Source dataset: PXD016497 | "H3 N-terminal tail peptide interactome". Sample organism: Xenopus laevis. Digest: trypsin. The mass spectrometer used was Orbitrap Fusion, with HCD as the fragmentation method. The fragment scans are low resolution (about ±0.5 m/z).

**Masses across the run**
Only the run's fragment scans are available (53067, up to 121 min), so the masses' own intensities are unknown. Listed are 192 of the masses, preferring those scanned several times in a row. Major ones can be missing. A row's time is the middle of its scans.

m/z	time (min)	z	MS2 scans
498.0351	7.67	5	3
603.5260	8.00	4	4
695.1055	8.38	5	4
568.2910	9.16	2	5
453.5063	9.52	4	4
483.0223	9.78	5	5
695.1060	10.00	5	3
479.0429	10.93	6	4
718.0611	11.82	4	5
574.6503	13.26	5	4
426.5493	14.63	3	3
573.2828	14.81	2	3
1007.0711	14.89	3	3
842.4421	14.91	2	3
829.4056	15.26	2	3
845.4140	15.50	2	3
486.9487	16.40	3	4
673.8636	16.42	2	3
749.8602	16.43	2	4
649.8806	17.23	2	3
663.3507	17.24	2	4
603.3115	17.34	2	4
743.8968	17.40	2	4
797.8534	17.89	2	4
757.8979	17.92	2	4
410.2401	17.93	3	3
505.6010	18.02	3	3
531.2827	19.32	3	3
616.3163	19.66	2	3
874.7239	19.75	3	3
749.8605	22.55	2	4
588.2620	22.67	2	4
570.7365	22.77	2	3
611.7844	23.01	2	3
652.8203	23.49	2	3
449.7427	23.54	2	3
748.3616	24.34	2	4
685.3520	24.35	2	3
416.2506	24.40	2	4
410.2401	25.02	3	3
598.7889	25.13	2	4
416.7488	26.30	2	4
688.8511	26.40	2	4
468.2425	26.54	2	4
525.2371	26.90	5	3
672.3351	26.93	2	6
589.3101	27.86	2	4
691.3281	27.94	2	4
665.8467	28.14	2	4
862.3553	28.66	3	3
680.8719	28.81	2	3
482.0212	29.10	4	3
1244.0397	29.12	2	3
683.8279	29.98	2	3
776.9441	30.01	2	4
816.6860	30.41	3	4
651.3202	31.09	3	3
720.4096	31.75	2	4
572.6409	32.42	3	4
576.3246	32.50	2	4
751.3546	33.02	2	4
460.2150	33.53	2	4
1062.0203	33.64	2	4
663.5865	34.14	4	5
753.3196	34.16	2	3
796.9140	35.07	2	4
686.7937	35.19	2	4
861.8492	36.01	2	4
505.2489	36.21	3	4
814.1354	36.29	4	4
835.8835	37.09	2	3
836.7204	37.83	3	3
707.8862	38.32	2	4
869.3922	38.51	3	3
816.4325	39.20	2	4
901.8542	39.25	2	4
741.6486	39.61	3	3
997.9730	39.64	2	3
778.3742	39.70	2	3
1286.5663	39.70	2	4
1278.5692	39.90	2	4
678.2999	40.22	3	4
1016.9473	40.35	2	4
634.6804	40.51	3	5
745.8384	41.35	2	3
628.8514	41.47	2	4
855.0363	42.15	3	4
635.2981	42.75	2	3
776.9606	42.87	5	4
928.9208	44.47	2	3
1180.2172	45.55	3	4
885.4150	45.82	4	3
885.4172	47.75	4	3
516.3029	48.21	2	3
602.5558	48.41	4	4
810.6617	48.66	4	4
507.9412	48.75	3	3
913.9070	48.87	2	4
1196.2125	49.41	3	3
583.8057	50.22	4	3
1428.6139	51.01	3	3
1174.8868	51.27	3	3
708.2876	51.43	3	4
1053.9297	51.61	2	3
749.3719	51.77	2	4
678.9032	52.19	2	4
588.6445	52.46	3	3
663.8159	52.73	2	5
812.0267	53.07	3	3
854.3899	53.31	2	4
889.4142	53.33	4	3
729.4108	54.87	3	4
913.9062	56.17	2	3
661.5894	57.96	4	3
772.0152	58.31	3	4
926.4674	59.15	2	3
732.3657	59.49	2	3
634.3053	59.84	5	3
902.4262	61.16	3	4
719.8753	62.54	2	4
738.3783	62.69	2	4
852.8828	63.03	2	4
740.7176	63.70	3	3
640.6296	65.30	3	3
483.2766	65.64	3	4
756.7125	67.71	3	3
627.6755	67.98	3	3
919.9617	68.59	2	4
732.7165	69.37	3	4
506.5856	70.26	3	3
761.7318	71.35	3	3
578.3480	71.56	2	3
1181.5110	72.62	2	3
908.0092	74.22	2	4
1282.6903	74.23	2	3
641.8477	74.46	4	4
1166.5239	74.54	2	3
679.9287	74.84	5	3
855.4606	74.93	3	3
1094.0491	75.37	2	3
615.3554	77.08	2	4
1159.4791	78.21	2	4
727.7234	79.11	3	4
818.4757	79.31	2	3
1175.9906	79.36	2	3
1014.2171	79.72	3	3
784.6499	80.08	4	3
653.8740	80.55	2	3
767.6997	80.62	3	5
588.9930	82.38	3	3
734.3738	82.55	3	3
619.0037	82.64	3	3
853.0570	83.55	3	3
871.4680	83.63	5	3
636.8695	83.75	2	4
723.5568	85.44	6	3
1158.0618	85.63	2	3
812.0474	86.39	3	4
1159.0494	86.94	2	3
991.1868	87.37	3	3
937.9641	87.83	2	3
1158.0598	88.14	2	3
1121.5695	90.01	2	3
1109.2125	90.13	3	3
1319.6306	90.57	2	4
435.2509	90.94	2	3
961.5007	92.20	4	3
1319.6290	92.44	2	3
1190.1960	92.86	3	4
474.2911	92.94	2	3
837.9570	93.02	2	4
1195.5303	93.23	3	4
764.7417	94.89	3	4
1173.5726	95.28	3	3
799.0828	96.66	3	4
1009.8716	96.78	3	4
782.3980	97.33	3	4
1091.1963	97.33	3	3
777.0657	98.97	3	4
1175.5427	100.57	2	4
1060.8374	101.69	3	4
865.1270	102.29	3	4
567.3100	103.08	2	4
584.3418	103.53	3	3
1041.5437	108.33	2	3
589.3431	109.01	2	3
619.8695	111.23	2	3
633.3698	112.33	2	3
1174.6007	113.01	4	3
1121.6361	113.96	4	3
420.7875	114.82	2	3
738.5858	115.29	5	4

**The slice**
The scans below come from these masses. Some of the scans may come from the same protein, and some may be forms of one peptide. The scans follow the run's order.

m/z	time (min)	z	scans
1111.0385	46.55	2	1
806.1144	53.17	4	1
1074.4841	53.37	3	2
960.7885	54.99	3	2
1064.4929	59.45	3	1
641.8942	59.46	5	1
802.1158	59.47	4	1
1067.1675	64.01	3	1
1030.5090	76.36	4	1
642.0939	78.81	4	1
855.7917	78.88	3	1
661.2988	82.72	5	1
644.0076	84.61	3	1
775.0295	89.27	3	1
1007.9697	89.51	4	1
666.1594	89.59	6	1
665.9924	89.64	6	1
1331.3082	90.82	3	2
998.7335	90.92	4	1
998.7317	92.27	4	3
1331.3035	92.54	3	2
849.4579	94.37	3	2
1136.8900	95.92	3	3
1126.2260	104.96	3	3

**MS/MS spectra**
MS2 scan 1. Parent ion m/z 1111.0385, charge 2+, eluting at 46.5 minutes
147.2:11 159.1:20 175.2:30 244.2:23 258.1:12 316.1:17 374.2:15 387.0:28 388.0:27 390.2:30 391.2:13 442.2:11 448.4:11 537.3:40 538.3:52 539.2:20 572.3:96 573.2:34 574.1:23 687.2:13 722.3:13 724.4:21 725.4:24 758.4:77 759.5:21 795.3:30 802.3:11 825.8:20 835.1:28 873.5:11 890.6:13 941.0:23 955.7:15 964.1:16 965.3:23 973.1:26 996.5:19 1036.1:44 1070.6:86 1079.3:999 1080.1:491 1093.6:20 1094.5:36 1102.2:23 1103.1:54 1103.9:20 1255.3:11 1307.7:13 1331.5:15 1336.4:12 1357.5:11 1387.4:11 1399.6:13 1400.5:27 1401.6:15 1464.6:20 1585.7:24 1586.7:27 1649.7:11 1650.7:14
Identified fragments: y1 +R = 175.2; y5 = 572.3; y7 +AD = 758.4; y15^2 = 835.1; y17^2 +M[Oxidation]E = 973.1; b6 = 795.3; b14 = 1649.7; precursor-H2O^2 = 1102.2; y5 13C = 573.2; y7 13C = 759.5
Suggested sequence: FEM[Oxidation]EQNLRQGVDADINGLR (90%)
Protein: Keratin, type I cytoskeletal 9 (KRT9, P35527, Homo sapiens) (or a close relative), a common contaminant

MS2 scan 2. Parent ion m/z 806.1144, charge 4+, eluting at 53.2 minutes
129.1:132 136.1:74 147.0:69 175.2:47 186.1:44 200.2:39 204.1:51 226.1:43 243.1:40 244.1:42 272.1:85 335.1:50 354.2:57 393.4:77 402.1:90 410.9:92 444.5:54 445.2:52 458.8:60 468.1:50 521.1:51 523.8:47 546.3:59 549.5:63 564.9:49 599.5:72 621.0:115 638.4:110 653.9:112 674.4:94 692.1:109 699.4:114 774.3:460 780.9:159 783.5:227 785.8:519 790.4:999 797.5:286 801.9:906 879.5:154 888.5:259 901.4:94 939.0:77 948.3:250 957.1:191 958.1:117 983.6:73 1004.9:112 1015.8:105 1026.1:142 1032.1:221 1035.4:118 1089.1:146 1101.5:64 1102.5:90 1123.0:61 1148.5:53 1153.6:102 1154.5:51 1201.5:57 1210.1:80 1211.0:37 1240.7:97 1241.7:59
Identified fragments: y1 +K = 147.0; y2 +G = 204.1; y8^2 = 410.9; y9^2 +D = 468.1; y13^2 = 653.9; y15^2 +LE = 774.3; y18^2 +HNL = 957.1; y18^3 = 638.4; y20^2 +TY = 1089.1; y21^2 +E = 1153.6; y22^2 +I = 1210.1; b4 = 546.3; b5 +K = 674.4; b7^2 +EI = 458.8; b12^2 = 780.9; b17^2 = 1015.8; b27^3 = 1026.1; y1-H2O = 129.1; y2-H2O = 186.1; y17-H2O^2 = 879.5; b6^2 or y5-NH3 = 402.1; y17^2 or a7 = 888.5; precursor-H2O^4 = 801.9; imm. Y = 136.1
Suggested sequence: M[Oxidation]RLEKEIETYHNLLEGGQEDFESSGAGK with a calcium ion in place of two protons (+37.947 Da); the site is not settled (90%)
Protein: Keratin, type I cytoskeletal 9 (KRT9, P35527, Homo sapiens) (or a close relative), a common contaminant

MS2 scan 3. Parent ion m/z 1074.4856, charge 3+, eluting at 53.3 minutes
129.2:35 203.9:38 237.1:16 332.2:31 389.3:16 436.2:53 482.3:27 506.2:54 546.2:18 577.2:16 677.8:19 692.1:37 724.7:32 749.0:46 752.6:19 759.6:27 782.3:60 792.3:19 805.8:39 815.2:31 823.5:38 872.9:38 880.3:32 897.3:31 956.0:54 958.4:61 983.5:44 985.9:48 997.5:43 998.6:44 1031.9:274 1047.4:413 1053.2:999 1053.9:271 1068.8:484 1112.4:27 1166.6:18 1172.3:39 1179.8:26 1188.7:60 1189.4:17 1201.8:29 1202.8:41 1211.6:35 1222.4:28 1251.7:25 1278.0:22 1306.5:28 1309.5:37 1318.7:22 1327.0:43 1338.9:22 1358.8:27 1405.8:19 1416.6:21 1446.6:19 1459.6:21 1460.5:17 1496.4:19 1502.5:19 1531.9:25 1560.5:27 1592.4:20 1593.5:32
Identified fragments: y2 +GK = 203.9; y4 +GA = 332.2; y6 +SS = 506.2; y8 +FE = 782.3; y9 +D = 897.3; y13 = 1306.5; y26^2 = 1459.6; b4 = 546.2; b10 = 1309.5; b11 +H = 1446.6; b12 +N = 1560.5; b22^2 = 1358.8; y10-NH3 = 1047.4; b20-H2O^2 = 1211.6; precursor-H2O^3 = 1068.8
Suggested sequence: M[Oxidation]RLEKEIETYHNLLEGGQEDFESSGAGK and a calcium ion in place of two protons (+37.947 Da), position not fixed by the fragments (40%)
Protein: Keratin, type I cytoskeletal 9 (KRT9, P35527, Homo sapiens) (or a close relative), a common contaminant, if the peptide is right

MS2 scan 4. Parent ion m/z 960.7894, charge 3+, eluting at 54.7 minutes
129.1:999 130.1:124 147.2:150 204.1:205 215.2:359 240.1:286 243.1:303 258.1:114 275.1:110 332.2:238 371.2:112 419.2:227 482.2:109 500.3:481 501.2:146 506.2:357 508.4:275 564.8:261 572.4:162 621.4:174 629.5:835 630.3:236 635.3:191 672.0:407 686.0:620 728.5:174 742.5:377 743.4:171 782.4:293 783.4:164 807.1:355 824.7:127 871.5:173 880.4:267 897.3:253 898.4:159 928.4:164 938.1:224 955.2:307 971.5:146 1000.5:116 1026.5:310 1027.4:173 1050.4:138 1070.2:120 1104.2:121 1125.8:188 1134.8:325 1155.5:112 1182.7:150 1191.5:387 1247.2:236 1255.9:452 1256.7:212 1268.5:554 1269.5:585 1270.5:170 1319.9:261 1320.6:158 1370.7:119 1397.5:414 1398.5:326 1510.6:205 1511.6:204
Identified fragments: y1 +K = 147.2; y2 +G = 204.1; y3 +A = 275.1; y4 +G = 332.2; y5 +S = 419.2; y6 +S = 506.2; y7 +E = 635.3; y8 +F = 782.4; y9 +D = 897.3; y10 +E = 1026.5; y13 +GGQ = 1268.5; y14 +E = 1397.5; y15 +L = 1510.6; y18^2 +HNL = 938.1; y20^2 +TY = 1070.2; y21^2 +E = 1134.8; y22^2 +I = 1191.5; y23^2 +E = 1255.9; y24^2 +K = 1319.9; b2 +LE = 243.1; b3 +K = 371.2; b4 +E = 500.3; b9^2 = 572.4; b10^2 +N = 629.5; b11 +L = 1370.7; b11^2 = 686.0; b13^2 +LE = 807.1; b16^2 +GGQ = 928.4; b18^2 +ED = 1050.4; y1-H2O = 129.1; y3-NH3 = 258.1; b4-H2O = 482.2; a2 = 215.2; b6 or b12^2 = 742.5; y24^3 or y9-NH3 = 880.4; precursor-H2O^3 = 955.2; b4 13C = 501.2; y8 13C = 783.4; y9 13C = 898.4; y10 13C = 1027.4; y14 13C = 1398.5; y15 13C = 1511.6
Suggested sequence: LEKEIETYHNLLEGGQEDFESSGAGK (99%)
Protein: Keratin, type I cytoskeletal 9 (KRT9, P35527, Homo sapiens) (or a close relative), a common contaminant

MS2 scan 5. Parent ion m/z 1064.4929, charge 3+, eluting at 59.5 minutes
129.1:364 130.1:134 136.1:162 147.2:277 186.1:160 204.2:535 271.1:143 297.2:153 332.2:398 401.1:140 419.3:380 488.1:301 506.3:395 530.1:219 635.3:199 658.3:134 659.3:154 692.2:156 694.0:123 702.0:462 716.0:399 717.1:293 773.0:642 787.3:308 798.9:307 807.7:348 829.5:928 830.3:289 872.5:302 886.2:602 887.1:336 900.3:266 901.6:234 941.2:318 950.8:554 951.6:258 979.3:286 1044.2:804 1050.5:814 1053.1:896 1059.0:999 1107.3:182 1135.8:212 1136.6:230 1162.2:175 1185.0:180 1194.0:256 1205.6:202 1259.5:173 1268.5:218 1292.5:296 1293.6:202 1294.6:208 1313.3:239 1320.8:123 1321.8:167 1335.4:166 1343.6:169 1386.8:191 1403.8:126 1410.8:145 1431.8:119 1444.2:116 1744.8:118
Compared with scan 4, the neutral mass is about 311.11 Da heavier. Recurring here: scan 4's y1, y2, y4, y5, y6 and y7. Moved by the same mass, divided by the ion's charge: scan 4's b18^2 to 1205.6 (b20^2 here).
Identified fragments: y1 +K = 147.2; y2 +G = 204.2; y4 +GA = 332.2; y5 +S = 419.3; y6 +S = 506.3; y7 +E = 635.3; y10 +ED[Cation:Al]F = 1050.5; y13 +GGQ = 1292.5; b5 = 658.3; b6 +E = 787.3; b11^2 = 716.0; b12^2 +N = 773.0; b13^2 +L = 829.5; b14^2 +L = 886.2; b15^2 +E = 950.8; b16^2 +G = 979.3; b20^2 = 1205.6; b22^2 +FE = 1343.6; y1-H2O = 129.1; y2-H2O = 186.1; y17-NH3 = 1744.8; y22-H2O^2 = 1194.0; b2-NH3 = 271.1; b3 or y5-H2O = 401.1; a7 or y17-H2O^2 = 872.5; imm. Y = 136.1
Suggested sequence: MRLEKEIETYHNLLEGGQEDFESSGAGK with an aluminium ion in place of three protons (+23.958 Da); the site is not settled (90%)
Protein: Keratin, type I cytoskeletal 9 (KRT9, P35527, Homo sapiens) (or a close relative), a common contaminant

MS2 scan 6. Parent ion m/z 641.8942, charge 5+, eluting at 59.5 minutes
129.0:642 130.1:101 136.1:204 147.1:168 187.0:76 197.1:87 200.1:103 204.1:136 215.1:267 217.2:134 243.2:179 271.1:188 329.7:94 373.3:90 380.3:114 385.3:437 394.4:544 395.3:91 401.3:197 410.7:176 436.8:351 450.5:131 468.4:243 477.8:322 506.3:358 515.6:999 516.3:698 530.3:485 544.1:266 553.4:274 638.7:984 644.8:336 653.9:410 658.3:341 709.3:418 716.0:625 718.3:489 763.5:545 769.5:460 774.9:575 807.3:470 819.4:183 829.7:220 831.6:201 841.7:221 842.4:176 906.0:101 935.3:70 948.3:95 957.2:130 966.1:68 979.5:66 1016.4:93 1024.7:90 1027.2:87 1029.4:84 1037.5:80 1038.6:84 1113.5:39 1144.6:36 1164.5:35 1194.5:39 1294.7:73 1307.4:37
Against scan 2, the neutral mass is about 15.99 Da lighter. Recurring here: that scan's y1, y2, y8^2, y9^2, y13^2 and y18^2. Shifted by that mass: that scan's b4 to 530.3, b5 to 658.3.
Identified fragments: y1 +K = 147.1; y2 +G = 204.1; y6 = 506.3; y8^2 +FE[Cation:Ca] = 410.7; y9 +D = 935.3; y9^2 = 468.4; y13^2 = 653.9; y14^2 +E = 718.3; y15^2 +L = 774.9; y16^2 +L = 831.6; y18^2 +HN = 957.2; y19^2 +Y = 1038.6; y22^3 +IET = 807.3; b3 +MRL = 401.3; b4 +E = 530.3; b5 +K = 658.3; b5^2 = 329.7; b6^2 +E = 394.4; b8 +IE = 1029.4; b11^2 +TYH = 716.0; b13^2 +NL = 829.7; y1-H2O = 129.0; y2-NH3 = 187.0; y21-H2O^2 = 1144.6; b2-NH3 = 271.1; b9-NH3 = 1113.5; a3 = 373.3; y21^3 or b6-H2O = 769.5; imm. Y = 136.1
Suggested sequence: MRLEKEIETYHNLLEGGQEDFESSGAGK with a calcium ion in place of two protons (+37.947 Da); the site is not settled (90%)
Protein: Keratin, type I cytoskeletal 9 (KRT9, P35527, Homo sapiens) (or a close relative), a common contaminant

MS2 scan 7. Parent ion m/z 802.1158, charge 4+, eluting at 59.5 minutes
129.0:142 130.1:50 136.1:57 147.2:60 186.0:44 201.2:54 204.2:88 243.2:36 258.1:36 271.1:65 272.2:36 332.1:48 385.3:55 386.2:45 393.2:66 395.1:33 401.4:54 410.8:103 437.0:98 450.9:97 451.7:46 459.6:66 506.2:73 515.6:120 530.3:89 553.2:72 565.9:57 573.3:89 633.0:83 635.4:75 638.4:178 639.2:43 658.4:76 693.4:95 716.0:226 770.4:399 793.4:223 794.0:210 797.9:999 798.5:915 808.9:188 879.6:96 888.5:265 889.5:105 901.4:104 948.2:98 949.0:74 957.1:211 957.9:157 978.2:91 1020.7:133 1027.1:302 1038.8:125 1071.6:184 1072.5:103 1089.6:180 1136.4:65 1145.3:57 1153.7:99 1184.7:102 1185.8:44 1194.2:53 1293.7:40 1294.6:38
The same neutral mass as scan 6, at another charge and at about the same time. Recurring here: that scan's b5, b11^2, y1, y2, y6, y8^2, y18^2 and y19^2.
Identified fragments: y1 +K = 147.2; y2 +G = 204.2; y4 +GA = 332.1; y6 +SS = 506.2; y8^2 +FE[Cation:Ca] = 410.8; y17^2 = 888.5; y18^2 +H = 957.1; y19^2 +Y = 1038.8; y21^2 +ET = 1153.7; b3 +MRL = 401.4; b4 +E = 530.3; b5 +K = 658.4; b7^2 +EI = 450.9; b8^2 +E = 515.6; b9^2 +T = 565.9; b10 +Y = 1293.7; b11^2 +H = 716.0; b18^2 = 1071.6; b19^2 +E = 1136.4; b27^3 = 1020.7; y1-H2O = 129.0; y2-H2O = 186.0; y3-NH3 = 258.1; y17-H2O^2 = 879.6; b2-NH3 = 271.1; b6-NH3 = 770.4; b20-H2O^2 = 1184.7; y18^3 or b10-H2O^2 = 638.4; precursor-H2O^4 = 797.9; imm. Y = 136.1; b10 13C = 1294.6
Suggested sequence: MRLEKEIETYHNLLEGGQEDFESSGAGK, carrying a calcium ion in place of two protons (+37.947 Da) at an undetermined site (90%)
Protein: Keratin, type I cytoskeletal 9 (KRT9, P35527, Homo sapiens) (or a close relative), a common contaminant

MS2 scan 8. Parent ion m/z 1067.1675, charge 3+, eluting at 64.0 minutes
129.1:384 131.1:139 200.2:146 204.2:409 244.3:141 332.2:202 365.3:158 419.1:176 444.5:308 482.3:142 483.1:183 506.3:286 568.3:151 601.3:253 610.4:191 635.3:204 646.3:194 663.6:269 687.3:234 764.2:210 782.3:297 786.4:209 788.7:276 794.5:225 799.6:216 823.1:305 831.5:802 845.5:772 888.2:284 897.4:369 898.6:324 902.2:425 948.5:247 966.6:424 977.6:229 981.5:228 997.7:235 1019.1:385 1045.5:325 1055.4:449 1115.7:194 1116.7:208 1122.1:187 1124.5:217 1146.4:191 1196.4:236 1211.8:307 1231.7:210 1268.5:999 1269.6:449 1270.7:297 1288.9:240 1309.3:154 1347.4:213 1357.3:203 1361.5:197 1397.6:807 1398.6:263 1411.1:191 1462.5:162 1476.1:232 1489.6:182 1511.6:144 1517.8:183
Compared with scan 7, this peptide measures about 5.95 Da lighter. Recurring here: scan 7's y2, y4 and y6.
Identified fragments: y2 +GK = 204.2; y4 +GA = 332.2; y5 +S = 419.1; y6 +S = 506.3; y7 +E = 635.3; y8 +F = 782.3; y9 +D = 897.4; y13 = 1268.5; y14 +E = 1397.6; y22^3 = 794.5; b13^2 = 845.5; b14^2 +L = 902.2; b15^2 +E = 966.6; y1-H2O = 129.1; b10^2 or b16^3 = 663.6; y13 13C = 1269.6; y14 13C = 1398.6
Suggested sequence: M[Dioxidation]RLEKEIETYHNLLEGGQEDFESSGAGK (75%)
Protein: Keratin, type I cytoskeletal 9 (KRT9, P35527, Homo sapiens) (or a close relative), a common contaminant, if the peptide is right

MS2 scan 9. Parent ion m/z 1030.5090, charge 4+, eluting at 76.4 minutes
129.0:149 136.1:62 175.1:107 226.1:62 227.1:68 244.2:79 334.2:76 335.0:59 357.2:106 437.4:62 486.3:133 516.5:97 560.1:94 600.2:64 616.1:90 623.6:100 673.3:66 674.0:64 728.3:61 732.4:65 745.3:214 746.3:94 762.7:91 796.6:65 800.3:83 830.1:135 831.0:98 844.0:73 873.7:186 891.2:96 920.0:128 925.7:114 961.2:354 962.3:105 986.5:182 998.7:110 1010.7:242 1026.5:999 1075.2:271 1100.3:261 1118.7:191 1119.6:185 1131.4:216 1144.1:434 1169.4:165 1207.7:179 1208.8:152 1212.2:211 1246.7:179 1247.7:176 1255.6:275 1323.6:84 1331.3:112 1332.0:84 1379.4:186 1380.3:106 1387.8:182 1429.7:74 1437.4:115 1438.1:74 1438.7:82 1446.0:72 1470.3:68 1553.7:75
Identified fragments: y1 +R = 175.1; y6 = 745.3; y7 +K = 873.7; y9^2 +SA = 516.5; y10 +S = 1118.7; y11 +Q = 1246.7; y18^2 = 961.2; y19^2 +V = 1010.7; y20^2 +E = 1075.2; y25^2 = 1379.4; y30^3 = 1131.4; y32^3 +NQ = 1212.2; y35^3 +DIE = 1331.3; b2 +KD = 244.2; b3 +I = 357.2; b4 +E = 486.3; b5 +N = 600.2; b6 +Q = 728.3; b12^2 = 732.4; b13^2 +Q = 796.6; b18^2 = 1100.3; b23^2 = 1323.6; b24^2 +E = 1387.8; b24^3 = 925.7; b25^2 +V = 1437.4; b2-H2O = 226.1; b2-NH3 = 227.1; y21^3 or b19^3 = 762.7; imm. Y = 136.1; y6 13C = 746.3; y11 13C = 1247.7
Suggested sequence: KDIENQYETQITQIEHEVSSSGQEVQSSAKEVTQLR (99%)
Protein: Keratin, type I cytoskeletal 9 (KRT9, P35527, Homo sapiens) (or a close relative), a common contaminant

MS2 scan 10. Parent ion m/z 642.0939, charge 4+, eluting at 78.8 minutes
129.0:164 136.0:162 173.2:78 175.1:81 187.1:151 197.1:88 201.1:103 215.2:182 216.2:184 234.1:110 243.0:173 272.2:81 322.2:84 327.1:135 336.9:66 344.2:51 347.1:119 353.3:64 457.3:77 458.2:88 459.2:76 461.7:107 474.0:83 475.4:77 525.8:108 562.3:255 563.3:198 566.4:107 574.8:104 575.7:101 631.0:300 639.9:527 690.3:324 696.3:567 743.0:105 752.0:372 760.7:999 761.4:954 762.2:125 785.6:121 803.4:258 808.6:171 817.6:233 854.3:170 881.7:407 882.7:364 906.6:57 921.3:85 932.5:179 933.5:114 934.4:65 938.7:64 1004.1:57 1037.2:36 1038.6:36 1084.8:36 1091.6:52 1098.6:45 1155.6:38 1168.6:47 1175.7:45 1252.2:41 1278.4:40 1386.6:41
Identified fragments: y2 +SK = 234.1; y3 +L = 347.1; y4 +Q = 475.4; y5 +S = 562.3; y6 +Q = 690.3; y7 +L = 803.4; y8 +E = 932.5; b8^2 = 461.7; b11 +VQE = 1278.4; b11^2 = 639.9; b12^2 +L = 696.3; b13^2 +E = 760.7; b14^2 +I = 817.6; b15^2 +E = 881.7; b16^2 +L = 938.7; y1-H2O = 129.0; y2-H2O = 216.2; y4-H2O = 457.3; y4-NH3 = 458.2; b11-H2O^2 = 631.0; b13-H2O^2 = 752.0; b14-H2O^2 = 808.6; b18-H2O^2 = 1037.2; a2 = 201.1; y8 13C = 933.5
Suggested sequence: EVTQ[Deamidated]LRHGVQELEIELQSQLSK (70%) or EVTQLRHGVQ[Deamidated]ELEIELQSQLSK (20%)
The site of the modification is ambiguous.
Protein: Keratin, type I cytoskeletal 9 (KRT9, P35527, Homo sapiens) (or a close relative), a common contaminant

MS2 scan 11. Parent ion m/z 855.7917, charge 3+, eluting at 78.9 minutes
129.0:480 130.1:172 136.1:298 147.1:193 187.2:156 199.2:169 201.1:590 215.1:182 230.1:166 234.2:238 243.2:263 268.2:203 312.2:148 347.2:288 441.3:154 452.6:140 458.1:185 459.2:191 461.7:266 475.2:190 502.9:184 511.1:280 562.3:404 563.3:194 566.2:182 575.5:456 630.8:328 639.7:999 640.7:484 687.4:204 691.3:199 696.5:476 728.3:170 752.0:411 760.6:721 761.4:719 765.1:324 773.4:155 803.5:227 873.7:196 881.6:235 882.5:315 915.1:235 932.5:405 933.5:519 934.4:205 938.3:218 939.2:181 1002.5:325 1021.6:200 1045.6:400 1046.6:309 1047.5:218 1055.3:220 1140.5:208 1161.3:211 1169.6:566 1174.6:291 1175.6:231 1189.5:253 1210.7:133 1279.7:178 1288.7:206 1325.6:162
Identified fragments: y1 +K = 147.1; y2 +S = 234.2; y3 +L = 347.2; y4 +Q = 475.2; y5 +S = 562.3; y7 +LQ = 803.5; y8 +E = 932.5; y9 +I = 1045.6; y10 +E = 1174.6; y13^2 +QEL = 773.4; y20^2 = 1169.6; b4 = 459.2; b6 +LR = 728.3; b8^2 +HG = 461.7; b9 +V = 1021.6; b10^2 +Q = 575.5; b11^2 +E = 639.7; b12^2 +L = 696.5; b13^2 +E = 760.6; b17^2 = 1002.5; y1-H2O = 129.0; b12-H2O^2 = 687.4; b13-H2O^2 = 752.0; a2 = 201.1; y5 13C = 563.3; y9 13C = 1046.6; y10 13C = 1175.6
Suggested sequence: EVTQ[Deamidated]LRHGVQELEIELQSQLSK (95%)
Protein: Keratin, type I cytoskeletal 9 (KRT9, P35527, Homo sapiens) (or a close relative), a common contaminant

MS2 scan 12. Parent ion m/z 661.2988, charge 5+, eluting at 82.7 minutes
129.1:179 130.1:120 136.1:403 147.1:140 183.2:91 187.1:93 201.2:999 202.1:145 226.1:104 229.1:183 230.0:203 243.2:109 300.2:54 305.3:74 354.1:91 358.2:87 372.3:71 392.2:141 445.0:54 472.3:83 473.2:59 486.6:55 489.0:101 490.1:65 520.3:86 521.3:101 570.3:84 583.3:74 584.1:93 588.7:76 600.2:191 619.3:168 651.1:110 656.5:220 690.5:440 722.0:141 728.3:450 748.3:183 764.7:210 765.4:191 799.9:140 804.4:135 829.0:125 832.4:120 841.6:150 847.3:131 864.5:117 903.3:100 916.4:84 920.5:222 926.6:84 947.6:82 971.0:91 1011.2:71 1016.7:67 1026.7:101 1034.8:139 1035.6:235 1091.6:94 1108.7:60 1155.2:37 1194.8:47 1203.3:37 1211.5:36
Identified fragments: y1 +K = 147.1; y3 +SA = 305.3; y4 +S = 392.2; y5 +Q = 520.3; y6 +V = 619.3; y17^2 = 920.5; y19^2 +TQ = 1034.8; y19^3 = 690.5; y20^2 +I = 1091.6; y20^3 = 728.3; y22^3 +TQ = 804.4; b2 +DI = 229.1; b3 +E = 358.2; b4 +N = 472.3; b5 +Q = 600.2; y1-H2O = 129.1; b5-NH3 = 583.3; a2 = 201.2; imm. Y = 136.1
Suggested sequence: DIENQYETQITQIEHEVSSSGQEVQSSAK with a calcium ion in place of two protons (+37.947 Da); the site is not settled (90%)
Protein: Keratin, type I cytoskeletal 9 (KRT9, P35527, Homo sapiens) (or a close relative), a common contaminant

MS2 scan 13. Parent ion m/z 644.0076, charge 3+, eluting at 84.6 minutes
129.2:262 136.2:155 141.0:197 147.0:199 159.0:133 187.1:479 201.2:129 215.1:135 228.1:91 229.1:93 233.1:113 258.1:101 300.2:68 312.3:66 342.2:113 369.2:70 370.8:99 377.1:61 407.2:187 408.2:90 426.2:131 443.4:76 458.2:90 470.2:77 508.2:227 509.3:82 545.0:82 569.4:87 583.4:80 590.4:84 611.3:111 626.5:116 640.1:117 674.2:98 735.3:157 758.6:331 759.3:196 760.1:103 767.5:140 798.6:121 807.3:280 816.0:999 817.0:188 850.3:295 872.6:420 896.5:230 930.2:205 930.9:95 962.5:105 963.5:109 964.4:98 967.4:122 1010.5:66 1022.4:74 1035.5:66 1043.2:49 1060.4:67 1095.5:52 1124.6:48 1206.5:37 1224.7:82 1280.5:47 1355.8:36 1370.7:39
Identified fragments: y1 +K = 147.0; y3 +ME = 407.2; y4 +T = 508.2; y6 +NL = 735.3; y7 +D = 850.3; y8 +L = 963.5; y11^2 +RQV = 674.2; y13^2 +GL = 758.6; y14^2 +N = 816.0; y15^2 +I = 872.6; y16^2 +D = 930.2; b2 +AD = 187.1; b3 +I = 300.2; b7^2 = 370.8; b9 +QV = 967.4; y2-H2O = 258.1; a2 = 159.0; y4 13C = 509.3
Suggested sequence: ADINGLRQVLDNLTMEK (99%)
Protein: Keratin, type I cytoskeletal 9 (KRT9, P35527, Homo sapiens) (or a close relative), a common contaminant

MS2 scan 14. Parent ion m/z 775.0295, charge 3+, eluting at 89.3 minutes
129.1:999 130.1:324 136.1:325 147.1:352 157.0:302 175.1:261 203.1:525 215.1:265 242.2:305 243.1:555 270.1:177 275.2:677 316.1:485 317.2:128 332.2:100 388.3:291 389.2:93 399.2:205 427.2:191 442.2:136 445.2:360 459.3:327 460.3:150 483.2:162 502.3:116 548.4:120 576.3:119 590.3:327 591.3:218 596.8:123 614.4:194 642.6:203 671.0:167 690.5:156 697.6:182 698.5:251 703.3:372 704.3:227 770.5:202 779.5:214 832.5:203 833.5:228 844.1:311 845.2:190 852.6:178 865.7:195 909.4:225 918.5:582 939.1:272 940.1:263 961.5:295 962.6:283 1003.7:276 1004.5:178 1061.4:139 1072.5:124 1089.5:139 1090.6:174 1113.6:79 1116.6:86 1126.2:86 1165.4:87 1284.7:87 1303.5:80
Identified fragments: y1 +K = 147.1; y2 +K = 275.2; y3 +L = 388.3; y4 +A = 459.3; y5 +M = 590.3; y6 +L = 703.3; y7 +E = 832.5; y8 +E = 961.5; y17^2 = 1061.4; b2 +SD = 203.1; b3 +L = 316.1; b4 +E = 445.2; b5 +M = 576.3; y1-H2O = 129.1; y9-NH3 = 1072.5; b4-H2O = 427.2; a2 = 175.1; y9 or b18^2 = 1089.5; imm. Y = 136.1; y3 13C = 389.2
Suggested sequence: SDLEMQYETLQEELMALKK plus an aluminium ion in place of three protons (+23.958 Da), site not determined (90%)
Protein: Keratin, type I cytoskeletal 9 (KRT9, P35527, Homo sapiens) (or a close relative), a common contaminant

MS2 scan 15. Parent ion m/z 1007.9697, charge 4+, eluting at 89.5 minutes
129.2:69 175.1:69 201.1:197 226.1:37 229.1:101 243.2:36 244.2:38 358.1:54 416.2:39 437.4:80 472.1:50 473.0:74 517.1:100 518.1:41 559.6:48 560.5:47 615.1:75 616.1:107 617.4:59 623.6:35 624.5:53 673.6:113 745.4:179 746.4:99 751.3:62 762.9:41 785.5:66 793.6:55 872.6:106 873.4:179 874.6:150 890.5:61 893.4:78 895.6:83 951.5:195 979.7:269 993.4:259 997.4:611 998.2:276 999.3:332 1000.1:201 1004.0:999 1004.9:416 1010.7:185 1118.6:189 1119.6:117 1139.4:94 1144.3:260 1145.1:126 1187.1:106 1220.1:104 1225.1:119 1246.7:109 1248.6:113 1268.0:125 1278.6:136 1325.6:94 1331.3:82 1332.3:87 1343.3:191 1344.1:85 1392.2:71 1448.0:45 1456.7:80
Against scan 12, this peptide measures about 726.39 Da heavier. The peaks in common include scan 12's b2, b3 and b4. Shifted by that mass: scan 12's y1 to 873.4 (y7 here), y4 to 1118.6 (y10 here), y5 to 1246.7 (y11 here).
Identified fragments: y1 +R = 175.1; y3 +QL = 416.2; y4 +T = 517.1; y5 +V = 616.1; y6 +E = 745.4; y7 +K = 873.4; y7^2 = 437.4; y8^2 +A = 473.0; y10 +SS = 1118.6; y11 +Q = 1246.7; y12^2 +V = 673.6; y19^2 = 1010.7; y21^3 +HE = 762.9; y33^3 = 1268.0; b2 +DI = 229.1; b3 +E = 358.1; b4 +N = 472.1; b12^2 = 751.3; b14^2 +IE = 872.6; b24^2 = 1392.2; a2 = 201.1; y4 13C = 518.1; y6 13C = 746.4; y10 13C = 1119.6
Suggested sequence: DIENQYETQITQIEHEVSSSGQEVQSSAKEVTQLR plus a calcium ion in place of two protons (+37.947 Da), site not determined (90%)
Protein: Keratin, type I cytoskeletal 9 (KRT9, P35527, Homo sapiens) (or a close relative), a common contaminant

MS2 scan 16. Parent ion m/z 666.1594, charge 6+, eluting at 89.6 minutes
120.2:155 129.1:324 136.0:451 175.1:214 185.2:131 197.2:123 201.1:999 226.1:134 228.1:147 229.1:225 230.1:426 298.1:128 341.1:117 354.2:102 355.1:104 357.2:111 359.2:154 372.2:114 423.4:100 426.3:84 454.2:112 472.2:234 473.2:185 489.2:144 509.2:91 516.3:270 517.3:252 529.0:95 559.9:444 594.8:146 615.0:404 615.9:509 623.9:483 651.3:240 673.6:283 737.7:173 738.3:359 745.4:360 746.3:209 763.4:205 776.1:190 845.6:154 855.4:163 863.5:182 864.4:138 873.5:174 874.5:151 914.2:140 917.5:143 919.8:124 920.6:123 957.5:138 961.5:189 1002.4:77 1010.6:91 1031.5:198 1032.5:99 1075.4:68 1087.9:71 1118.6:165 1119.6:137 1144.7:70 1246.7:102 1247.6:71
Identified fragments: y1 +R = 175.1; y4 +TQL = 517.3; y6 +EV = 745.4; y7 +K = 873.5; y9 +SA = 1031.5; y9^2 = 516.3; y10 +S = 1118.6; y10^2 = 559.9; y11 +Q = 1246.7; y11^2 = 623.9; y12^2 +V = 673.6; y13^2 +E = 738.3; y17^2 = 917.5; y19^2 +VS = 1010.6; y20^2 +E = 1075.4; y25^3 = 919.8; b2 +DI = 229.1; b4 +EN = 472.2; b6 +QY = 763.4; b4-H2O = 454.2; a2 = 201.1; imm. Y = 136.0; y9 13C = 1032.5; y10 13C = 1119.6; y11 13C = 1247.6
Suggested sequence: DIENQYETQITQIEHEVSSSGQEVQSSAKEVTQLR isolated at M+1 (95%)
Protein: Keratin, type I cytoskeletal 9 (KRT9, P35527, Homo sapiens) (or a close relative), a common contaminant

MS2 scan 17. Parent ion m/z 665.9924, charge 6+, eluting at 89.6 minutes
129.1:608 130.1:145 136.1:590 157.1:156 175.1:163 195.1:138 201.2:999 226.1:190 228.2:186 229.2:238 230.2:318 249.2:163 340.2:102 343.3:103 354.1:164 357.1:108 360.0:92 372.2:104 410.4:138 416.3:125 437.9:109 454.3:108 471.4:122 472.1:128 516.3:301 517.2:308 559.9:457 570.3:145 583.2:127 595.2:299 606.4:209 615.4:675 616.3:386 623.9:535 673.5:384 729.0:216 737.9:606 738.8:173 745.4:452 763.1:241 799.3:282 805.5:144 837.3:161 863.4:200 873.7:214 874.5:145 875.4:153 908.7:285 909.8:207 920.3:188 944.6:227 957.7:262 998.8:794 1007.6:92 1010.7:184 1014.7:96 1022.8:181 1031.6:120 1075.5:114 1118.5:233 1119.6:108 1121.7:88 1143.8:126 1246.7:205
Against scan 15, the neutral mass is about 37.94 Da lighter. The peaks in common include that scan's y3, y4, y6, y7, y10, y11, y12^2 and y19^2.
Identified fragments: y1 +R = 175.1; y3 +QL = 416.3; y4 +T = 517.2; y6 +EV = 745.4; y7 +K = 873.7; y8 +A = 944.6; y9 +S = 1031.6; y9^2 = 516.3; y10 +S = 1118.5; y10^2 = 559.9; y11 +Q = 1246.7; y11^2 = 623.9; y12^2 +V = 673.5; y13^2 +E = 737.9; y19^2 = 1010.7; y20^2 +E = 1075.5; y21^2 +H = 1143.8; y26^3 = 957.7; b2 +DI = 229.2; b4 +EN = 472.1; y1-H2O = 157.1; b3-H2O = 340.2; b5-NH3 = 583.2; a2 = 201.2; y21^3 or b6 = 763.1; imm. Y = 136.1; y7 13C = 874.5; y10 13C = 1119.6
Suggested sequence: DIENQYETQITQIEHEVSSSGQEVQSSAKEVTQLR (99%)
Protein: Keratin, type I cytoskeletal 9 (KRT9, P35527, Homo sapiens) (or a close relative), a common contaminant

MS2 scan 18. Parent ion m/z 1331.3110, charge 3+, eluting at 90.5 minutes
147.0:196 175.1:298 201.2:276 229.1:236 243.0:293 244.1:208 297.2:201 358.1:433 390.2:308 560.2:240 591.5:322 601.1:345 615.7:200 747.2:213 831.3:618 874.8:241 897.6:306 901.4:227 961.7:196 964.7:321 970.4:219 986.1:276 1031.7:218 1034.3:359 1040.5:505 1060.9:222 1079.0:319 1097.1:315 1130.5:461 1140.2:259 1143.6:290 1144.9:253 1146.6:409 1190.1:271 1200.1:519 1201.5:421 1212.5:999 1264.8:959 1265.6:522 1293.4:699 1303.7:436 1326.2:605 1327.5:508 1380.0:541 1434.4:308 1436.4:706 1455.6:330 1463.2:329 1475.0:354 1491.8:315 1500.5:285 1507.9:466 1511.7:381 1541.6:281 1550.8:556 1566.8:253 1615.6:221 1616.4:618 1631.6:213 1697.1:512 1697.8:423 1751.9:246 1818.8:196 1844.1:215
Identified fragments: y1 +R = 175.1; y9 = 1031.7; y10^2 +S = 560.2; y13 +EVQ = 1475.0; y16^2 +SGQ[Deamidated] = 874.8; y18^2 +SS = 961.7; y23^2 = 1264.8; y25^2 +TQ = 1380.0; y26^2 +I = 1436.4; y27^2 +Q = 1500.5; y28^2 +T = 1550.8; y28^3 = 1034.3; y30^2 +YE = 1697.1; y32^3 +NQ = 1212.5; y34^3 +IE = 1293.4; b2 +DI = 229.1; b3 +E = 358.1; y31-H2O^2 = 1751.9; b33-H2O^2 = 1844.1; a2 = 201.2; y29^2 or b29-H2O^2 = 1615.6
Suggested sequence: DIENQYETQITQIEHEVSSSGQ[Deamidated]EVQSSAKEVTQLR (30%) or DIENQYETQITQIEHEVSSSGQEVQSSAKEVTQ[Deamidated]LR (25%) or DIENQYETQITQIEHEVSSSGQEVQ[Deamidated]SSAKEVTQLR (20%) or DIENQYETQITQ[Deamidated]IEHEVSSSGQEVQSSAKEVTQLR (5%)
The site of the modification is ambiguous.
Protein: Keratin, type I cytoskeletal 9 (KRT9, P35527, Homo sapiens) (or a close relative), a common contaminant

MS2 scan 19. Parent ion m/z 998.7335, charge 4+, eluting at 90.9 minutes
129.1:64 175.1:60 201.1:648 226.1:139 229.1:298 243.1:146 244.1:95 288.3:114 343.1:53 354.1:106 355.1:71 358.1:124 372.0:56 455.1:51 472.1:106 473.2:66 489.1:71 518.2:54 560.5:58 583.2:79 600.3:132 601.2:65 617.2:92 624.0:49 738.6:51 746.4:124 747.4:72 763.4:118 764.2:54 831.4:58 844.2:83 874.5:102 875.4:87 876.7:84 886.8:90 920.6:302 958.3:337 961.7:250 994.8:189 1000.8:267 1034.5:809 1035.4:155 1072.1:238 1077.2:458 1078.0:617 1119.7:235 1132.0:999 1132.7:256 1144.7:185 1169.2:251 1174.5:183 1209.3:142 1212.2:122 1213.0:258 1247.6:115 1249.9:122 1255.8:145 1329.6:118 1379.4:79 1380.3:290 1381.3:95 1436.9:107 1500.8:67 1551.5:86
Relative to scan 17, the neutral mass is about 0.99 Da heavier. Recurring here: scan 17's b2, b4 and y1.
Identified fragments: y1 +R = 175.1; y2 +L = 288.3; y4 +TQ[Deamidated] = 518.2; y5 +V = 617.2; y6 +E = 746.4; y10 = 1119.7; y10^2 = 560.5; y11 +Q = 1247.6; y13^2 +EV = 738.6; y18^2 = 961.7; y24^3 = 886.8; y25^3 +T = 920.6; y26^3 +I = 958.3; y27^3 +Q = 1000.8; y28^3 +T = 1034.5; y30^3 +YE = 1132.0; y31^3 +Q = 1174.5; b2 +DI = 229.1; b3 +E = 358.1; b4 +N = 472.1; b5 +Q = 600.3; b6 +Y = 763.4; b4-NH3 = 455.1; b5-NH3 = 583.2; a2 = 201.1; y29^3 or b29-H2O^3 = 1077.2; y24^2 or y12-NH3 = 1329.6; b5 13C = 601.2; y6 13C = 747.4; b6 13C = 764.2
Suggested sequence: DIENQYETQITQIEHEVSSSGQEVQSSAKEVTQ[Deamidated]LR (95%)
Protein: Keratin, type I cytoskeletal 9 (KRT9, P35527, Homo sapiens) (or a close relative), a common contaminant

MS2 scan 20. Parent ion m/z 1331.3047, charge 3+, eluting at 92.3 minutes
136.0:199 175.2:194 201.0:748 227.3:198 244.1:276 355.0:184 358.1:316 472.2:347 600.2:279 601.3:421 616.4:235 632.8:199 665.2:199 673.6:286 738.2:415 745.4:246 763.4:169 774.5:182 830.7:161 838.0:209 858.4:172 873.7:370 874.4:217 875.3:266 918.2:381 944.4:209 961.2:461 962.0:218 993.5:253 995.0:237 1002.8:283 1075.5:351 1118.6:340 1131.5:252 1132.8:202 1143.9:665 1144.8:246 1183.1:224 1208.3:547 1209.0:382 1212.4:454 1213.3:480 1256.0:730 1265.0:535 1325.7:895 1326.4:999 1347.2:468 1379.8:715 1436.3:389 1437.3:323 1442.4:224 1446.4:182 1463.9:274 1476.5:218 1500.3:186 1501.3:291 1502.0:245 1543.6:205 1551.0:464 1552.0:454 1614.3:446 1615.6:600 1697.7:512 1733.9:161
The same neutral mass as scan 19, in a different charge state. A modification may sit on another residue here, which would move the fragments between the two sites. The peaks in common include that scan's b3, b4, b5, b6 and y1.
Identified fragments: y1 +R = 175.2; y5 = 616.4; y7 +KE = 873.7; y10 +SSA = 1118.6; y17^2 = 918.2; y20^2 +EVS = 1075.5; y21^2 +H = 1143.9; y22^2 +E = 1209.0; y23^2 +I = 1265.0; y25^2 +TQ = 1379.8; y26^2 +I = 1436.3; y27^2 +Q = 1500.3; y28^2 +T = 1551.0; y29^2 +E = 1615.6; y32^3 +NQY = 1212.4; b3 +DIE = 358.1; b4 +N = 472.2; b5 +Q = 600.2; b6 +Y = 763.4; b8 +ET = 993.5; b12 = 1463.9; y6 or b6-H2O = 745.4; b7-H2O or y16^2 = 874.4; precursor-H2O^3 = 1325.7; imm. Y = 136.0
Suggested sequence: DIENQYETQITQIEHEVSSSGQEVQ[Deamidated]SSAKEVTQLR (70%) or DIENQYETQITQIEHEVSSSGQ[Deamidated]EVQSSAKEVTQLR (25%)
The site of the modification is ambiguous.
Protein: Keratin, type I cytoskeletal 9 (KRT9, P35527, Homo sapiens) (or a close relative), a common contaminant

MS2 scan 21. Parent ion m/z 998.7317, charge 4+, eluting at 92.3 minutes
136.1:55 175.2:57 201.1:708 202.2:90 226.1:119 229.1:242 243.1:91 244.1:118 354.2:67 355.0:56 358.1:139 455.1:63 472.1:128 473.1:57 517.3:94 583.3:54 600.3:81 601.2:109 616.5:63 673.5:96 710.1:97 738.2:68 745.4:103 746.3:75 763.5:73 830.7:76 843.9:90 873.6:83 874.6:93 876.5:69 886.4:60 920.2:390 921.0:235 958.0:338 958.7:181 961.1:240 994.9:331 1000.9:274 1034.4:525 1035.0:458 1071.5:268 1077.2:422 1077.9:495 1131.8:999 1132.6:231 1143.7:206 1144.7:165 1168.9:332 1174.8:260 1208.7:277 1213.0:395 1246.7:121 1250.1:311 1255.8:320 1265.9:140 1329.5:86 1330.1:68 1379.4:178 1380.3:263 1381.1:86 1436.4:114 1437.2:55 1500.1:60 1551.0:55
Identified fragments: y1 +R = 175.2; y4 +TQL = 517.3; y5 +V = 616.5; y6 +E = 745.4; y7 +K = 873.6; y11 = 1246.7; y12^2 +V = 673.5; y13^2 +E = 738.2; y16^2 +SGQ[Deamidated] = 874.6; y22^2 = 1208.7; y23^3 +I = 843.9; y24^2 +Q = 1329.5; y24^3 = 886.4; y25^3 +T = 920.2; y26^2 +I = 1436.4; y26^3 = 958.0; y27^2 +Q = 1500.1; y27^3 = 1000.9; y28^2 +T = 1551.0; y28^3 = 1034.4; y30^3 +YE = 1131.8; b2 +DI = 229.1; b3 +E = 358.1; b4 +N = 472.1; b5 +Q = 600.3; b6 +Y = 763.5; b4-NH3 = 455.1; b5-NH3 = 583.3; a2 = 201.1; imm. Y = 136.1
Suggested sequence: DIENQYETQITQIEHEVSSSGQ[Deamidated]EVQSSAKEVTQLR (45%) or DIENQYETQITQ[Deamidated]IEHEVSSSGQEVQSSAKEVTQLR (20%) or DIENQYETQ[Deamidated]ITQIEHEVSSSGQEVQSSAKEVTQLR (10%)
The site of the modification is ambiguous.
Protein: Keratin, type I cytoskeletal 9 (KRT9, P35527, Homo sapiens) (or a close relative), a common contaminant, if the peptide is right

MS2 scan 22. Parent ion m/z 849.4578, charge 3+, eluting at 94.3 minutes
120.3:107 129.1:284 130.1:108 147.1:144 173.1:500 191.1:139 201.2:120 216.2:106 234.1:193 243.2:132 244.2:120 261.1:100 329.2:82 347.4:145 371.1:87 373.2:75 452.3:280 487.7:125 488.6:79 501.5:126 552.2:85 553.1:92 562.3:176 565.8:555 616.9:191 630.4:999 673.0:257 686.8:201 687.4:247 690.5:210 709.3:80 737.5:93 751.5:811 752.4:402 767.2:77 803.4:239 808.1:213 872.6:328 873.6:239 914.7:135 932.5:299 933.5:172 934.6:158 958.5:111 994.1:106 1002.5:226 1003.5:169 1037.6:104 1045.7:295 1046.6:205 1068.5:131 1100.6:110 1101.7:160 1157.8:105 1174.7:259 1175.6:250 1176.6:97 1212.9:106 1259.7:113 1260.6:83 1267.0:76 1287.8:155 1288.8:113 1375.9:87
Identified fragments: y1 +K = 147.1; y2 +S = 234.1; y5 +SQL = 562.3; y6 +Q = 690.5; y7 +L = 803.4; y8 +E = 932.5; y10 +EI = 1174.7; y11 +L = 1287.8; b6 = 709.3; b8^2 +HG = 452.3; b9 +V = 1002.5; b10^2 +Q = 565.8; b11 +E = 1259.7; b11^2 = 630.4; b12^2 +L = 686.8; b13^2 +E = 751.5; b14^2 +I = 808.1; b15^2 +E = 872.6; b19^2 = 1100.6; y1-H2O = 129.1; y2-H2O = 216.2; a2 = 201.2; y9 or y18-NH3^2 = 1045.7; y8 13C = 933.5; b9 13C = 1003.5; b11 13C = 1260.6; y11 13C = 1288.8
Suggested sequence: EVT[Dehydrated]QLRHGVQELEIELQSQLSK (45%) or E[Dehydrated]VTQLRHGVQELEIELQSQLSK (40%)
The site of the modification is ambiguous.
Protein: Keratin, type I cytoskeletal 9 (KRT9, P35527, Homo sapiens) (or a close relative), a common contaminant

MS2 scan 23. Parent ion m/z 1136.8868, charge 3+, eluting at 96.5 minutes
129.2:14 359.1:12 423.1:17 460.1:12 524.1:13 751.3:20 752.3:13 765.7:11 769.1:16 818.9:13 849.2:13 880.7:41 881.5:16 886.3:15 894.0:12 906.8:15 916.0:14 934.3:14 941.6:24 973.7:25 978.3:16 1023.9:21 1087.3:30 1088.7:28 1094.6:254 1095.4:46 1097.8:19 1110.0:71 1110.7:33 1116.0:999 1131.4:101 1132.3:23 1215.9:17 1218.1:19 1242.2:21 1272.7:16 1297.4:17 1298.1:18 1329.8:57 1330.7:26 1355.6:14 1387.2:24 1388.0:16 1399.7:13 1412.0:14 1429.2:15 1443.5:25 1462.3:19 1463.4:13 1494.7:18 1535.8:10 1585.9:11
Identified fragments: y15^2 = 880.7; y17^2 +AD = 973.7; b18^2 = 1023.9; b23^2 = 1329.8; b25^2 +NL = 1443.5; y22-H2O^2 = 1242.2; precursor-H2O^3 = 1131.4
Suggested sequence: FEM[Oxidation]EQNLRQGVDADINGLRQVLDNLTM[Oxidation]EK (90%)
Protein: Keratin, type I cytoskeletal 9 (KRT9, P35527, Homo sapiens) (or a close relative), a common contaminant

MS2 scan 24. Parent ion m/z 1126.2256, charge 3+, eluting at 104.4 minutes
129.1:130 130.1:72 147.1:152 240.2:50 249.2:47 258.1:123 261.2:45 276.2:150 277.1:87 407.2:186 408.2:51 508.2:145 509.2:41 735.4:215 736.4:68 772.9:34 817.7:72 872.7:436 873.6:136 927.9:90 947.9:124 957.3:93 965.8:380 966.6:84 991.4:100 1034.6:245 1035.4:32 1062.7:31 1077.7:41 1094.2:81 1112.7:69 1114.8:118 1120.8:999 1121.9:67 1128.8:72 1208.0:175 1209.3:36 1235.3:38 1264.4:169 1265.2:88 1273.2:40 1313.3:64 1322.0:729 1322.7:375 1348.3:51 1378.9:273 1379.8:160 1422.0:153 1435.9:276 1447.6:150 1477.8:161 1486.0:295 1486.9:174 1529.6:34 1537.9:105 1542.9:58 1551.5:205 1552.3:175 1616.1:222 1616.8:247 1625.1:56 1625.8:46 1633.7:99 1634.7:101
Compared with scan 13, the neutral mass is about 1446.65 Da heavier. Shared peaks include scan 13's y1, y3, y4, y6 and y15^2. Moved by the same mass, divided by the ion's charge: scan 13's b2 to 1633.7 (b14 here), b7^2 to 1094.2 (b19^2 here).
Identified fragments: y1 +K = 147.1; y2 +E = 276.2; y3 +M = 407.2; y4 +T = 508.2; y6 +NL = 735.4; y9 +VLD = 1062.7; y15^2 = 872.7; y17^2 +AD = 965.8; b12 = 1447.6; b14 +AD = 1633.7; b19^2 = 1094.2; b21^2 +QV = 1208.0; b22^2 +L = 1264.4; b23^2 +D = 1322.0; b24^2 +N = 1378.9; b26^2 +LT = 1486.0; b27^2 +M = 1551.5; b28^2 +E = 1616.1; y1-H2O = 129.1; y2-H2O = 258.1; a2 = 249.2; b25^3 or y17-NH3^2 = 957.3; b27^3 or y27^3 = 1034.6; y6 13C = 736.4; b14 13C = 1634.7
Suggested sequence: FEMEQNLRQGVDADINGLRQVLDNLTMEK (99%)
Protein: Keratin, type I cytoskeletal 9 (KRT9, P35527, Homo sapiens) (or a close relative), a common contaminant

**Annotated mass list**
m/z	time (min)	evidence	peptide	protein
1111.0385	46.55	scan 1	FEM[Oxidation]EQNLRQGVDADINGLR	KRT9 of Homo sapiens (or a close relative), a contaminant
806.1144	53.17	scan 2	M[Oxidation]RLEKEIETYHNLLEGGQEDFESSGAGK with a calcium ion in place of two protons (+37.947 Da) (unlocalised)	KRT9 of Homo sapiens (or a close relative), a contaminant
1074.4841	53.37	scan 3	M[Oxidation]RLEKEIETYHNLLEGGQEDFESSGAGK and a calcium ion in place of two protons (+37.947 Da), position not fixed by the fragments (only a guess)	KRT9 of Homo sapiens (or a close relative), a contaminant, if the peptide is right
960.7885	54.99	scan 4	LEKEIETYHNLLEGGQEDFESSGAGK	KRT9 of Homo sapiens (or a close relative), a contaminant
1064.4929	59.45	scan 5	MRLEKEIETYHNLLEGGQEDFESSGAGK with an aluminium ion in place of three protons (+23.958 Da); the site is not settled	KRT9 of Homo sapiens (or a close relative), a contaminant
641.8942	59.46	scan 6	MRLEKEIETYHNLLEGGQEDFESSGAGK with a calcium ion in place of two protons (+37.947 Da) (unlocalised)	KRT9 of Homo sapiens (or a close relative), a contaminant
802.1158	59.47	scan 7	MRLEKEIETYHNLLEGGQEDFESSGAGK and a calcium ion in place of two protons (+37.947 Da), position not fixed by the fragments	KRT9 of Homo sapiens (or a close relative), a contaminant
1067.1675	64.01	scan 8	M[Dioxidation]RLEKEIETYHNLLEGGQEDFESSGAGK (uncertain)	KRT9 of Homo sapiens (or a close relative), a contaminant, if the peptide is right
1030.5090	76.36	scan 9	KDIENQYETQITQIEHEVSSSGQEVQSSAKEVTQLR	KRT9 of Homo sapiens (or a close relative), a contaminant
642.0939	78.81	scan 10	EVTQ[Deamidated]LRHGVQELEIELQSQLSK (site uncertain)	KRT9 of Homo sapiens (or a close relative), a contaminant
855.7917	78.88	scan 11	EVTQ[Deamidated]LRHGVQELEIELQSQLSK	KRT9 of Homo sapiens (or a close relative), a contaminant
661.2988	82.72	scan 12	DIENQYETQITQIEHEVSSSGQEVQSSAK with a calcium ion in place of two protons (+37.947 Da); the site is not settled	KRT9 of Homo sapiens (or a close relative), a contaminant
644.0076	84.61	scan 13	ADINGLRQVLDNLTMEK	KRT9 of Homo sapiens (or a close relative), a contaminant
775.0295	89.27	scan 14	SDLEMQYETLQEELMALKK with an aluminium ion in place of three protons (+23.958 Da) (unlocalised)	KRT9 of Homo sapiens (or a close relative), a contaminant
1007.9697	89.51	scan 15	DIENQYETQITQIEHEVSSSGQEVQSSAKEVTQLR and a calcium ion in place of two protons (+37.947 Da), position not fixed by the fragments	KRT9 of Homo sapiens (or a close relative), a contaminant
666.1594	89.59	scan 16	DIENQYETQITQIEHEVSSSGQEVQSSAKEVTQLR isolated at M+1	KRT9 of Homo sapiens (or a close relative), a contaminant
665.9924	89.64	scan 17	DIENQYETQITQIEHEVSSSGQEVQSSAKEVTQLR	KRT9 of Homo sapiens (or a close relative), a contaminant
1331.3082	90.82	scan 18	DIENQYETQITQIEHEVSSSGQ[Deamidated]EVQSSAKEVTQLR (site uncertain)	KRT9 of Homo sapiens (or a close relative), a contaminant
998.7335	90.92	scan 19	DIENQYETQITQIEHEVSSSGQEVQSSAKEVTQ[Deamidated]LR	KRT9 of Homo sapiens (or a close relative), a contaminant
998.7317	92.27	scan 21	DIENQYETQITQIEHEVSSSGQ[Deamidated]EVQSSAKEVTQLR (only a guess)	KRT9 of Homo sapiens (or a close relative), a contaminant, if the peptide is right
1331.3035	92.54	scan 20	DIENQYETQITQIEHEVSSSGQEVQ[Deamidated]SSAKEVTQLR (site uncertain)	KRT9 of Homo sapiens (or a close relative), a contaminant
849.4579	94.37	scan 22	EVT[Dehydrated]QLRHGVQELEIELQSQLSK (site uncertain)	KRT9 of Homo sapiens (or a close relative), a contaminant
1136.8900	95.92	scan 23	FEM[Oxidation]EQNLRQGVDADINGLRQVLDNLTM[Oxidation]EK	KRT9 of Homo sapiens (or a close relative), a contaminant
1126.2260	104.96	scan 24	FEMEQNLRQGVDADINGLRQVLDNLTMEK	KRT9 of Homo sapiens (or a close relative), a contaminant

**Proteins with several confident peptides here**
- Scans 1, 2, 4, 5, 6, 7, 9, 10, 11, 12, 13, 14, 15, 16, 17, 18, 19, 20, 22, 23 and 24: 10 peptides of Keratin, type I cytoskeletal 9 (KRT9, P35527, Homo sapiens), a common contaminant. These scans cover residues 243-290, 339-390 and 445-472 of its 623 residues. Scans 3, 8 and 21 may belong here too.